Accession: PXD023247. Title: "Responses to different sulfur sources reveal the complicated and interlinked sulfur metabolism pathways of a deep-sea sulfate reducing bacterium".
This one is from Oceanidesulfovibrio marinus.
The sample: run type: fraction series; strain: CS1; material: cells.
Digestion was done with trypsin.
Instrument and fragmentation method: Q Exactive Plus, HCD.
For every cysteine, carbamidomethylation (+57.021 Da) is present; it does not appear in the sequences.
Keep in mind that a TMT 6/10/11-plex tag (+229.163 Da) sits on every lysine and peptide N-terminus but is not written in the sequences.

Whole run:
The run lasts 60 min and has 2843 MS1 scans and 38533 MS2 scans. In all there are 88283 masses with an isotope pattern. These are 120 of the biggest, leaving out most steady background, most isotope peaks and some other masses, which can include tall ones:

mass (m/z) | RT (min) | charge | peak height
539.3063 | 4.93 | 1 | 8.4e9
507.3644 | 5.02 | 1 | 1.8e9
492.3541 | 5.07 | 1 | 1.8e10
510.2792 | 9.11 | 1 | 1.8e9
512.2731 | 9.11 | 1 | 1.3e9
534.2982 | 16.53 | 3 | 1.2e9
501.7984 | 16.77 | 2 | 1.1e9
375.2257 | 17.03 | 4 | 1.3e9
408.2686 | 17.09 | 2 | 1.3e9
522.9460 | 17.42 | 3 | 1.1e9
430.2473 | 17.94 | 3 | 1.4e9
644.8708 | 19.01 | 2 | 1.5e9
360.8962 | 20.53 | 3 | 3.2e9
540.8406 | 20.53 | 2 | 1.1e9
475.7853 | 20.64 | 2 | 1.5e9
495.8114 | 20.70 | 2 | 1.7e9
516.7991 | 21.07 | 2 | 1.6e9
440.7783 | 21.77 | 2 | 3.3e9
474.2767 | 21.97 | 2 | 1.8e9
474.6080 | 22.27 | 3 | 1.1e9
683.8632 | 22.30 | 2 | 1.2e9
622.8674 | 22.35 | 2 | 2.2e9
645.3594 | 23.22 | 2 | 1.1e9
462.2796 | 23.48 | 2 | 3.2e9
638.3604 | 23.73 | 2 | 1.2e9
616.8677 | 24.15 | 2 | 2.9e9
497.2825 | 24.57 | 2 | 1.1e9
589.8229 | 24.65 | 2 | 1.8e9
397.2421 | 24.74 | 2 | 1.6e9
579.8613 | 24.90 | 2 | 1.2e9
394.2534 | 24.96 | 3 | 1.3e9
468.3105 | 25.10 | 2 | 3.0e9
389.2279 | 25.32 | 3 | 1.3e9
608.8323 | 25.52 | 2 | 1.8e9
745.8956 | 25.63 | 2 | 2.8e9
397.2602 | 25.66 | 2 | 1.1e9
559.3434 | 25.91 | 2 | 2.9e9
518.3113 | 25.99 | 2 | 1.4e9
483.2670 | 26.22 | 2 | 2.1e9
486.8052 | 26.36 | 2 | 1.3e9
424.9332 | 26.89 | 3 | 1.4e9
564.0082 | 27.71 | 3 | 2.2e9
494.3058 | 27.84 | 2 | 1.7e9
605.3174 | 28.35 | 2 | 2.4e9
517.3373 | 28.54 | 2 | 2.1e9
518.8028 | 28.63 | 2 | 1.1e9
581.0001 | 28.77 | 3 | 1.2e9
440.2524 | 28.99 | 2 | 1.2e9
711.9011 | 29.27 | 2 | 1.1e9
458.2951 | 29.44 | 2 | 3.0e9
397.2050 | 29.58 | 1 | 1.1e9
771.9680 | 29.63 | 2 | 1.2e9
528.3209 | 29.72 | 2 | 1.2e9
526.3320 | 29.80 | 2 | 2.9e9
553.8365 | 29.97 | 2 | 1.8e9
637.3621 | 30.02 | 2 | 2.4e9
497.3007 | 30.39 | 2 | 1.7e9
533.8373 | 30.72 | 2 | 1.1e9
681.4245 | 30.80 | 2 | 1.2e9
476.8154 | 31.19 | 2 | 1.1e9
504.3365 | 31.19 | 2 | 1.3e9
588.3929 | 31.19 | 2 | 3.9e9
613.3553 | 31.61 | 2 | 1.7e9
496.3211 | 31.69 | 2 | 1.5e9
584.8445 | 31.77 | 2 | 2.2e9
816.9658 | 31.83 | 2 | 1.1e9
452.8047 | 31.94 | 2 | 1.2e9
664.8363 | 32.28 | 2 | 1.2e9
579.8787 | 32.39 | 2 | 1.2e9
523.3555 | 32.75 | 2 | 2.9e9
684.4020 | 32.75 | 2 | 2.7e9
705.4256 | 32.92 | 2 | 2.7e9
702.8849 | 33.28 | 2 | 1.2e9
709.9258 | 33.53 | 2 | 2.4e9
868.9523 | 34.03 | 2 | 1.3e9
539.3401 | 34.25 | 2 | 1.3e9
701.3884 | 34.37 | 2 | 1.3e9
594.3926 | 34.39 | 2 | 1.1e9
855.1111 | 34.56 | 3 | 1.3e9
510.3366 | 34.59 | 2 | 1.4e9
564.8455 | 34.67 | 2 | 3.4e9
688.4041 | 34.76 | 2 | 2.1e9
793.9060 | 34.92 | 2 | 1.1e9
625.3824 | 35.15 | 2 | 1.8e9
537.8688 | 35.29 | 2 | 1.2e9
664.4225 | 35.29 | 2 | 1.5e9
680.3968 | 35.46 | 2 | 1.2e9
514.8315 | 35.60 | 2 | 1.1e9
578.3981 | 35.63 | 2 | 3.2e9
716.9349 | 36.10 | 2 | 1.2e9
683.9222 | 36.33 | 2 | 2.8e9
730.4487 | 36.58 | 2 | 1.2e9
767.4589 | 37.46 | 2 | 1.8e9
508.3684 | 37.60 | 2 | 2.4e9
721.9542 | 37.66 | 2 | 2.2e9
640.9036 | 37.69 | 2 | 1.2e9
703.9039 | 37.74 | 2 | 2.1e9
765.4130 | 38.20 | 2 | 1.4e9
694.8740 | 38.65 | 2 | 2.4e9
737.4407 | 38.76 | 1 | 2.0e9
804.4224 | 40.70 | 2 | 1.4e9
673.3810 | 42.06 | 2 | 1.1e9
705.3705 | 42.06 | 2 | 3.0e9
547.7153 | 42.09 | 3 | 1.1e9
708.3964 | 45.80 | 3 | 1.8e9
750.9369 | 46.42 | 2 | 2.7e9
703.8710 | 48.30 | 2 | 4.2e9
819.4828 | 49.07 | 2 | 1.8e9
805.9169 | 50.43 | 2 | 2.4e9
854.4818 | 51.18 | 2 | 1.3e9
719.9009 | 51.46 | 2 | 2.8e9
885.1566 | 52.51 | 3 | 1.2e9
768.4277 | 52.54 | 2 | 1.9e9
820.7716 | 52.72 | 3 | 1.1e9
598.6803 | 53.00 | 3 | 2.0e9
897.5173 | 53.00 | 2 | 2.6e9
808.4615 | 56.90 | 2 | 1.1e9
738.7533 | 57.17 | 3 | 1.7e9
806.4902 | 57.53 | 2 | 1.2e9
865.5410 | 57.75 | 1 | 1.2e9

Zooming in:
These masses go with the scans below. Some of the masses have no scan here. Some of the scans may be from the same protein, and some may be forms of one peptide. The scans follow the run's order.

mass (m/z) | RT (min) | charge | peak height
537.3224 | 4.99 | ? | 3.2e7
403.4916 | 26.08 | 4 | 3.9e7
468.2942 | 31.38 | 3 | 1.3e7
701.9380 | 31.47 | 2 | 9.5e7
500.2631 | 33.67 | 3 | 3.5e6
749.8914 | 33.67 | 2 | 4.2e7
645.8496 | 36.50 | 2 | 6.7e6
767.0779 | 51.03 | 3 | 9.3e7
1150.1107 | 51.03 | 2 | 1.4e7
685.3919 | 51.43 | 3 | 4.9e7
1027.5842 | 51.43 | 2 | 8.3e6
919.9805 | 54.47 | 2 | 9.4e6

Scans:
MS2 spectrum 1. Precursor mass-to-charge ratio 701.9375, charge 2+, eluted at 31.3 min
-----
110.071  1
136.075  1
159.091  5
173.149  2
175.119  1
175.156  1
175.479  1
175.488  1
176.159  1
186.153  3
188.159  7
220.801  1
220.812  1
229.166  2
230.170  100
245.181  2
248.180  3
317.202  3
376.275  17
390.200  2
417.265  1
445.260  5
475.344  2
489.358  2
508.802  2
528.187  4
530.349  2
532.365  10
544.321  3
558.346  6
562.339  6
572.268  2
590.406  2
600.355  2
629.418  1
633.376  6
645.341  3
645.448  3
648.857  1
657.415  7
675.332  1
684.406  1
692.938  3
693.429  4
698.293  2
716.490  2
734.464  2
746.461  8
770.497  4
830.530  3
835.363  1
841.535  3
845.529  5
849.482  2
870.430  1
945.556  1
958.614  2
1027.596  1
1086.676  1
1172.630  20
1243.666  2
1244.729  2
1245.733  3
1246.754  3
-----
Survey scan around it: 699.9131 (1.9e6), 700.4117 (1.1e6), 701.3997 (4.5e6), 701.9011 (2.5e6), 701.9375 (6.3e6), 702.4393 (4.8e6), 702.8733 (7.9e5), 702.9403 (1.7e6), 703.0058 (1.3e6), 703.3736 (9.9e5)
Best hit: SQLVLAGEK
Conf.: 0.99
Source protein: Tryptophan synthase beta chain (trpB, A0ABX6NIE9)
Peaks accounted for: 230.170 is intact tag; 376.275 is y1; 746.461 is y5; 657.415 is b4; 633.376 is y4; 558.346 is b3; 562.339 is y3; 445.260 is b2; 845.529 is y6; 693.429 is prec-NH3(2+); 770.497 is b5; 692.938 is prec-H2O(2+); 841.535 is b6; 317.202 is b1; 958.614 is y7; 530.349 is a3; 1027.596 is b8; 1086.676 is y8; 417.265 is a2; 629.418 is a4
Probably mixed in: CPTSCM(+15.99)SWDGSTLK, charge 3, m/z 702.00; its peaks: 489.358 is y2; 590.406 is y3; 675.332 is b4; 734.464 is y5; 835.363 is b5; 849.482 is y6

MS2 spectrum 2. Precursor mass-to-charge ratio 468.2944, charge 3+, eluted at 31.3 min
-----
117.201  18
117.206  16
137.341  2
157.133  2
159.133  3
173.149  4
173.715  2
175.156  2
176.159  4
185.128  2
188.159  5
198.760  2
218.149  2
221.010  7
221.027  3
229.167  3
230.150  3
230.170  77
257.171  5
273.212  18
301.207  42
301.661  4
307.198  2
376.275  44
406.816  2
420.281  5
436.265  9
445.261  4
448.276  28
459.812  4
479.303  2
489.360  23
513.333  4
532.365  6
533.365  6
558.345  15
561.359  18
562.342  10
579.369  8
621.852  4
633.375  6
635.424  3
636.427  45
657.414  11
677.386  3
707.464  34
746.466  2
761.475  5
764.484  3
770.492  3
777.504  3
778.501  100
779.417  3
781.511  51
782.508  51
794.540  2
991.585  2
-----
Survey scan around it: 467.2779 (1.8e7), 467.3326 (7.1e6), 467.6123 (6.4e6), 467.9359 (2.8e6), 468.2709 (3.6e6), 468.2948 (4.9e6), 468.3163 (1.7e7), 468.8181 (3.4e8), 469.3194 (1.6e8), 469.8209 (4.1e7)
The same neutral mass as scan 1, in a different charge state and at about the same time. Recurring here: that scan's b2, b3, b4, b5, y1, y3, y4 and y5.
Best hit: SQLVLAGEK
Conf.: 0.90
Source protein: Tryptophan synthase beta chain (trpB, A0ABX6NIE9)
Peaks accounted for: 230.170 is intact tag; 376.275 is y1; 558.345 is b3; 657.414 is b4; 562.342 is y3; 633.375 is y4; 445.261 is b2; 770.492 is b5; 746.466 is y5

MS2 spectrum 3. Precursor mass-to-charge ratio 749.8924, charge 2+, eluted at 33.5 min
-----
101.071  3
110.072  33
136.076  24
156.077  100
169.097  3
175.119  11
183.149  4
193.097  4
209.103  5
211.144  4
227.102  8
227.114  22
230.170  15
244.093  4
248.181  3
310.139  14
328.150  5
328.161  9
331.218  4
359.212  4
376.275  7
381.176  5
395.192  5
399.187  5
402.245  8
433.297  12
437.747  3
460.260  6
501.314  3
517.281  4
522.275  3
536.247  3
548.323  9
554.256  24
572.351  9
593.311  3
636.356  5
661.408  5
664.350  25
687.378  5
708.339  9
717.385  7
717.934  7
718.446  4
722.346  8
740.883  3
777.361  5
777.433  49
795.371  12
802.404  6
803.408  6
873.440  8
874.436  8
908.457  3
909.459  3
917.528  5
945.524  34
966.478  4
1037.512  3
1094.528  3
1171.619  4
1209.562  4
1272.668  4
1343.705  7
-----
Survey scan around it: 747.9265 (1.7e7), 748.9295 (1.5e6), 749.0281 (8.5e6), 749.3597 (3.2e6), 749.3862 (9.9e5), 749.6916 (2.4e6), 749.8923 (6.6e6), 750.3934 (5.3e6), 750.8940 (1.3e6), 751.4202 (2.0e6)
Best hit: TEGFLPAPETAH
Conf.: 0.99
Source protein: Tryptophan synthase beta chain (trpB, A0ABX6NIE9)
Peaks accounted for: 156.077 is y1; 777.433 is b5; 945.524 is b7; 110.072 is H immonium; 664.350 is b4; 554.256 is y5; 227.114 is y2; 230.170 is intact tag; 310.139 is int PET-H2O; 328.161 is y3; 227.102 is int PE; 722.346 is y7; 1343.705 is b11; 460.260 is b2; 636.356 is a4; 328.150 is int PET; 917.528 is a7; 399.187 is int APET; 395.192 is int PAPE; 209.103 is y2-H2O; 331.218 is b1; 517.281 is b3; 183.149 is int LP-CO; 1171.619 is b9; 1272.668 is b10; 211.144 is int LP; 740.883 is prec-H2O(2+); 169.097 is int PA; 536.247 is y5-H2O

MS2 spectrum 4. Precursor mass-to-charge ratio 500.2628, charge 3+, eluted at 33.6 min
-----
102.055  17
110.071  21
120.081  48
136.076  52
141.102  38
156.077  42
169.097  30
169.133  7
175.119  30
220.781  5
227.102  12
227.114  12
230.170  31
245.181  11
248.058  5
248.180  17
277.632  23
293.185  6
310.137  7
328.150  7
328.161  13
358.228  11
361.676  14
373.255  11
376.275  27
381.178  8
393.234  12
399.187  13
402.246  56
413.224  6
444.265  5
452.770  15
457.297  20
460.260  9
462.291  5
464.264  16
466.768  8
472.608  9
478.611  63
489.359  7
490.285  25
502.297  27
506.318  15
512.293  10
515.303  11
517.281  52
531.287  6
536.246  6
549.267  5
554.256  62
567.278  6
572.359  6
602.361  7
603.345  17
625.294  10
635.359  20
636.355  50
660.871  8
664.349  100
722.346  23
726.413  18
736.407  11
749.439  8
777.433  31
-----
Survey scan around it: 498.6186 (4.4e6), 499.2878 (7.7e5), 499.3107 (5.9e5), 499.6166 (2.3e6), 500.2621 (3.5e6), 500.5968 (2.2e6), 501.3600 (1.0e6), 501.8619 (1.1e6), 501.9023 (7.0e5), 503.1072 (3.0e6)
Same neutral mass as scan 3, at another charge and at about the same time. Shared peaks include that scan's b3, b4, b5, y1, y2, y3, y5 and y7.
Best hit: TEGFLPAPETAH
Conf.: 0.99
Source protein: Tryptophan synthase beta chain (trpB, A0ABX6NIE9)
Peaks accounted for: 664.349 is b4; 554.256 is y5; 517.281 is b3; 636.355 is a4; 120.081 is F immonium; 156.077 is y1; 230.170 is intact tag; 777.433 is b5; 277.632 is y5(2+); 722.346 is y7; 110.071 is H immonium; 102.055 is E immonium; 361.676 is y7(2+); 399.187 is int APET; 328.161 is y3; 227.114 is y2; 625.294 is y6; 460.260 is b2; 749.439 is a5; 310.137 is int PET-H2O; 328.150 is int PET; 567.278 is int PAPETA; 536.246 is y5-H2O

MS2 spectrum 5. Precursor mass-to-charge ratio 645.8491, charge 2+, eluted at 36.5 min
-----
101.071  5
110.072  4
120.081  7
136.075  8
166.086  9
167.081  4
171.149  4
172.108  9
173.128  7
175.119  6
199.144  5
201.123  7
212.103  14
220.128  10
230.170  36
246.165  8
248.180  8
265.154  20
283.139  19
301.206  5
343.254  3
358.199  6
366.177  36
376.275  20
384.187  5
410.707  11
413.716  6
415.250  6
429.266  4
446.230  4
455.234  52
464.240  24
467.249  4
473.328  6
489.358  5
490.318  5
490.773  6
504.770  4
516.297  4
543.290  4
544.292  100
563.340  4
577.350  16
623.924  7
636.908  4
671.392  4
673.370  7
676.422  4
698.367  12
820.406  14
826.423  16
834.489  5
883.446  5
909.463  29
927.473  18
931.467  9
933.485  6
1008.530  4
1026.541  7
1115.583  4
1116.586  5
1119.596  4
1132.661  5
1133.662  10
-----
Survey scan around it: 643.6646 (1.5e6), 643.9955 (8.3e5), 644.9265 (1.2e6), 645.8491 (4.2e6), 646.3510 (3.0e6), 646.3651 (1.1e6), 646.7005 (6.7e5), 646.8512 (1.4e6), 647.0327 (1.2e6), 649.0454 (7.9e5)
Best hit: NAEPGQTVVF
Conf.: 0.98
Source protein: Tryptophan synthase beta chain (trpB, A0ABX6NIE9)
Peaks accounted for: 544.292 is b3; 230.170 is intact tag; 909.463 is b7-H2O; 265.154 is y2; 283.139 is int PGQ; 927.473 is b7; 826.423 is b6; 698.367 is b5; 166.086 is y1; 1026.541 is b8; 120.081 is F immonium; 415.250 is b2; 101.071 is Q immonium; 384.187 is int PGQT; 516.297 is a3; 1008.530 is b8-H2O

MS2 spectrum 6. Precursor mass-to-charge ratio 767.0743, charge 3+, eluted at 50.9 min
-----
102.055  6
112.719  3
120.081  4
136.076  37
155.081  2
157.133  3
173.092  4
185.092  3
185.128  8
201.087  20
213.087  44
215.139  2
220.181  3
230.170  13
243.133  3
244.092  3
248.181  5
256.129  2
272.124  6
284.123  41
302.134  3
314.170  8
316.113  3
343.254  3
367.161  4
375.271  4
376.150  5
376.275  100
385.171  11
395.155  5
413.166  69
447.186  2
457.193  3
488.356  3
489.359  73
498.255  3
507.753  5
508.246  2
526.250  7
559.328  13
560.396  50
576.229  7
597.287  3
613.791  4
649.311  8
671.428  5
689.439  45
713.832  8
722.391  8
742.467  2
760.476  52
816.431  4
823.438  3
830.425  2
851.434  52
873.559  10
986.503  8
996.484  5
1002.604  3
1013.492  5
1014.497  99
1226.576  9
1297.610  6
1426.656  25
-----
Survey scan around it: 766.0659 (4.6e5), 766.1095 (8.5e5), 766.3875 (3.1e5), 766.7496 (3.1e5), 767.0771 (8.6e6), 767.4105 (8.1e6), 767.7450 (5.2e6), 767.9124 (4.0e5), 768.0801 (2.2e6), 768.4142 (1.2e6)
Best hit: LTDYEYPDAEIAEALK
Conf.: 0.99
Source protein: Tryptophan synthase beta chain (trpB, A0ABX6NIE9)
Peaks accounted for: 376.275 is y1; 1014.497 is b6; 489.359 is y2; 413.166 is int PDAE; 760.476 is y5; 851.434 is b5; 560.396 is y3; 689.439 is y4; 213.087 is int PD; 284.123 is int PDA; 136.076 is Y immonium; 1426.656 is b10; 201.087 is int AE; 230.170 is intact tag; 559.328 is b3; 873.559 is y6; 1226.576 is b8; 185.128 is int IA; 986.503 is a6; 722.391 is b4; 314.170 is int AEI; 526.250 is int PDAEI; 1297.610 is b9; 102.055 is E immonium; 272.124 is int AEA; 376.150 is int YPD; 996.484 is b6-H2O; 671.428 is y4-H2O; 173.092 is int AE-CO; 597.287 is int PDAEIA; 823.438 is a5; 157.133 is int IA-CO; 343.254 is b1; 185.092 is int PD-CO; 1002.604 is y7; 243.133 is int EI; 316.113 is int DAE; 447.186 is int YPDA; 215.139 is int EI-CO; 742.467 is y5-H2O

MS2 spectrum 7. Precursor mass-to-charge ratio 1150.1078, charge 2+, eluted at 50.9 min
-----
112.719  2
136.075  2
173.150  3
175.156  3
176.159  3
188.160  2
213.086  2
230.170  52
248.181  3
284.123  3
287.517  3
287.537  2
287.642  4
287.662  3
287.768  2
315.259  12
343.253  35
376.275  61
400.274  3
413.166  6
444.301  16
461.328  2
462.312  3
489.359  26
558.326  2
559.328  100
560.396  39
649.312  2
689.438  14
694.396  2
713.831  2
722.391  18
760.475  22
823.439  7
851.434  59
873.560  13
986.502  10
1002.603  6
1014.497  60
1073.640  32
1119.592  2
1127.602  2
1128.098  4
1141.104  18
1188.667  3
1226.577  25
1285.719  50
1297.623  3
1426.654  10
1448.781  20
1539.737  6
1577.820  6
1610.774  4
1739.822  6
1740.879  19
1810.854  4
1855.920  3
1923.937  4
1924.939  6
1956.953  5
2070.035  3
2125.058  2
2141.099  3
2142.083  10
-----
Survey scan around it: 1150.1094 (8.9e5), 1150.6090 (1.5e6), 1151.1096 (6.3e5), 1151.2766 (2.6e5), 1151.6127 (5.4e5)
The same neutral mass as scan 6, at another charge and at about the same time. Recurring here: that scan's b10, y1, y2, y3, y4, y5, y6 and y7.
Best hit: LTDYEYPDAEIAEALK
Conf.: 0.99
Source protein: Tryptophan synthase beta chain (trpB, A0ABX6NIE9)
Peaks accounted for: 559.328 is b3; 376.275 is y1; 1014.497 is b6; 851.434 is b5; 230.170 is intact tag; 1285.719 is y10; 560.396 is y3; 343.253 is b1; 1073.640 is y8; 489.359 is y2; 1226.577 is b8; 760.475 is y5; 1448.781 is y11; 1740.879 is y13; 722.391 is b4; 1141.104 is prec-H2O(2+); 444.301 is b2; 689.438 is y4; 873.560 is y6; 315.259 is a1; 986.502 is a6; 1426.654 is b10; 823.439 is a5; 1739.822 is b13; 413.166 is int PDAE; 1002.603 is y7; 1577.820 is y12; 1924.939 is b15+i; 1539.737 is b11; 1956.953 is y15; 1810.854 is b14; 1923.937 is b15; 1610.774 is b12; 1297.623 is b9; 1188.667 is y9; 1855.920 is y14; 284.123 is int PDA; 694.396 is a4; 213.086 is int PD; 136.075 is Y immonium

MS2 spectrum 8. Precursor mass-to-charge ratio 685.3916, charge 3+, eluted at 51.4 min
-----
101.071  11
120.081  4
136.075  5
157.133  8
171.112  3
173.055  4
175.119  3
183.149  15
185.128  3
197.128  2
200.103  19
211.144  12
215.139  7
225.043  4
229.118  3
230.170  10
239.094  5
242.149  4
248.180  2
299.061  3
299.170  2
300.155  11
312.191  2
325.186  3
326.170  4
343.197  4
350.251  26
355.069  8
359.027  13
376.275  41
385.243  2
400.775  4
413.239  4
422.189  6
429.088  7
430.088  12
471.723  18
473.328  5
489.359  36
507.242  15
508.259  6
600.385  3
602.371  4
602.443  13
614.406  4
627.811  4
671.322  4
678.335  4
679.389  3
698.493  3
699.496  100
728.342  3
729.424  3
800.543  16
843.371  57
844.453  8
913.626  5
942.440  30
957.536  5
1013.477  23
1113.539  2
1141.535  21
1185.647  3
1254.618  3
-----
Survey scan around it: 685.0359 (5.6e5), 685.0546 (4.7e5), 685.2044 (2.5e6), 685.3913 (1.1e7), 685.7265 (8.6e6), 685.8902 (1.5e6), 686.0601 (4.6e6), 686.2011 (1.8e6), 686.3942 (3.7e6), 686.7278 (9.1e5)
Best hit: YDYGDVAQLTPLIK
Conf.: 0.99
Source protein: Tryptophan synthase beta chain (trpB, A0ABX6NIE9)
Peaks accounted for: 699.496 is y4; 843.371 is b5; 376.275 is y1; 489.359 is y2; 942.440 is b6; 350.251 is y4(2+); 1013.477 is b7; 1141.535 is b8; 200.103 is int AQ; 800.543 is y5; 183.149 is int PL-CO; 602.443 is y3; 211.144 is int PL; 101.071 is Q immonium; 230.170 is intact tag; 215.139 is int LT; 508.259 is b2; 913.626 is y6; 136.075 is Y immonium; 400.775 is y5(2+); 173.055 is int GD; 671.322 is b3; 343.197 is int QLT; 242.149 is int QL; 1254.618 is b9; 171.112 is int VA; 325.186 is int QLT-H2O; 728.342 is b4; 679.389 is prec-H2O(3+); 1113.539 is a8; 197.128 is int LT-H2O; 299.170 is int VAQ; 312.191 is int LTP

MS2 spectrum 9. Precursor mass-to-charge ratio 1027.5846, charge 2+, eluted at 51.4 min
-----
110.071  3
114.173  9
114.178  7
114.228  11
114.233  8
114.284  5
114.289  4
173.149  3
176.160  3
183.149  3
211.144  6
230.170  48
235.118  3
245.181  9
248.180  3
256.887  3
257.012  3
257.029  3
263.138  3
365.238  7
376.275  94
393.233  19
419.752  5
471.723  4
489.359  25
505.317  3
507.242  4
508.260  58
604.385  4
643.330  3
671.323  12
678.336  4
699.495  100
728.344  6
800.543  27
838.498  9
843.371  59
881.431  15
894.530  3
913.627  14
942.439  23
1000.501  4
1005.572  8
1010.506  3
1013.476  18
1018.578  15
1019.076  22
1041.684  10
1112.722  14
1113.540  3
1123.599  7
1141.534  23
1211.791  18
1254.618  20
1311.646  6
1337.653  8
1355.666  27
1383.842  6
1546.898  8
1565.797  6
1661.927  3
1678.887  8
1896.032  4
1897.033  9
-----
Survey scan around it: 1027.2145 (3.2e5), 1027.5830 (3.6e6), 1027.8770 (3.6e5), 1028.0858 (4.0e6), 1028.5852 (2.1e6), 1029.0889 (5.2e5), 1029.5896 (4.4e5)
Same neutral mass as scan 8, in a different charge state and at about the same time. Recurring here: that scan's b7, b8, b9, y1, y2, y4, y5 and y6.
Best hit: YDYGDVAQLTPLIK
Conf.: 0.99
Source protein: Tryptophan synthase beta chain (trpB, A0ABX6NIE9)
Peaks accounted for: 699.495 is y4; 376.275 is y1; 843.371 is b5; 508.260 is b2; 230.170 is intact tag; 800.543 is y5; 1355.666 is b10; 489.359 is y2; 1141.534 is b8; 942.439 is b6; 1019.076 is prec-NH3(2+); 1254.618 is b9; 393.233 is b1; 1013.476 is b7; 1211.791 is y9; 1018.578 is prec-H2O(2+); 913.627 is y6; 1112.722 is y8; 671.323 is b3; 1041.684 is y7; 1337.653 is b10-H2O; 1546.898 is y12; 1678.887 is b13; 365.238 is a1; 1565.797 is b12; 211.144 is int PL; 1383.842 is y11; 728.344 is b4; 1661.927 is y13; 183.149 is int PL-CO; 643.330 is a3; 1113.540 is a8

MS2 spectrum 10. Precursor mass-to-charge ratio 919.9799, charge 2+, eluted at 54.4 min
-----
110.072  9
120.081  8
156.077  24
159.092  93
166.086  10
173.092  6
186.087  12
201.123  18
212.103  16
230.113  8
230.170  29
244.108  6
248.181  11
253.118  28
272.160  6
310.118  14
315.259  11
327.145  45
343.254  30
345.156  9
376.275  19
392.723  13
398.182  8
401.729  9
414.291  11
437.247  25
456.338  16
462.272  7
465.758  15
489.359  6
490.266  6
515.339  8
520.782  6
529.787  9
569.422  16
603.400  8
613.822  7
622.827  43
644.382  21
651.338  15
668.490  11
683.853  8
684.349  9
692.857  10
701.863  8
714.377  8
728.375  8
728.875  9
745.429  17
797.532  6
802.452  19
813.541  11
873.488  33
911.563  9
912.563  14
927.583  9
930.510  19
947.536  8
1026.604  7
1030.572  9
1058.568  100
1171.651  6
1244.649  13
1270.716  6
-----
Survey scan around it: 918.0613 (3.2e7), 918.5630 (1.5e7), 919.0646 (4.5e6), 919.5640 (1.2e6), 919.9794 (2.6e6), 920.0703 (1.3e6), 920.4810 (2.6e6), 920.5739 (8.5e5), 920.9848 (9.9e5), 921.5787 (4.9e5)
Best hit: LATETGAGQWGTALSF
Conf.: 0.99
Source protein: Tryptophan synthase beta chain (trpB, A0ABX6NIE9)
Peaks accounted for: 1058.568 is b9; 159.092 is W immonium; 327.145 is int WGT-H2O; 873.488 is b7; 343.254 is b1; 230.170 is intact tag; 253.118 is y2; 644.382 is b4; 802.452 is b6; 930.510 is b8; 201.123 is int LS; 745.429 is b5; 212.103 is int TGA-H2O; 1244.649 is b10; 186.087 is int GQ; 414.291 is b2; 315.259 is a1; 166.086 is y1; 345.156 is int WGT; 1030.572 is a9; 230.113 is int TGA; 515.339 is b3; 120.081 is F immonium; 272.160 is int ALS; 244.108 is int WG; 173.092 is int AT

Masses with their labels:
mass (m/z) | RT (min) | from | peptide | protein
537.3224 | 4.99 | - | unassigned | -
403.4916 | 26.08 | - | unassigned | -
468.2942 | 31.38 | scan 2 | SQLVLAGEK | trpB
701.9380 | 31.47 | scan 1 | SQLVLAGEK | trpB
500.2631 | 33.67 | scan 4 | TEGFLPAPETAH | trpB
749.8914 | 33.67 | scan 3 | TEGFLPAPETAH | trpB
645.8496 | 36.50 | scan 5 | NAEPGQTVVF | trpB
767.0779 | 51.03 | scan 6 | LTDYEYPDAEIAEALK | trpB
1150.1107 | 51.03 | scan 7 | LTDYEYPDAEIAEALK | trpB
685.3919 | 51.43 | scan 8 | YDYGDVAQLTPLIK | trpB
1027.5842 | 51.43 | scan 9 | YDYGDVAQLTPLIK | trpB
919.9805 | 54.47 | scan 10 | LATETGAGQWGTALSF | trpB

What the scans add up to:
- Scans 1, 2, 3, 4, 5, 6, 7, 8, 9 and 10: 6 peptides of Tryptophan synthase beta chain (trpB, A0ABX6NIE9). These scans cover residues 130-145, 246-254, 305-318, 374-385, 396-405 and 426-441 of its 446 residues.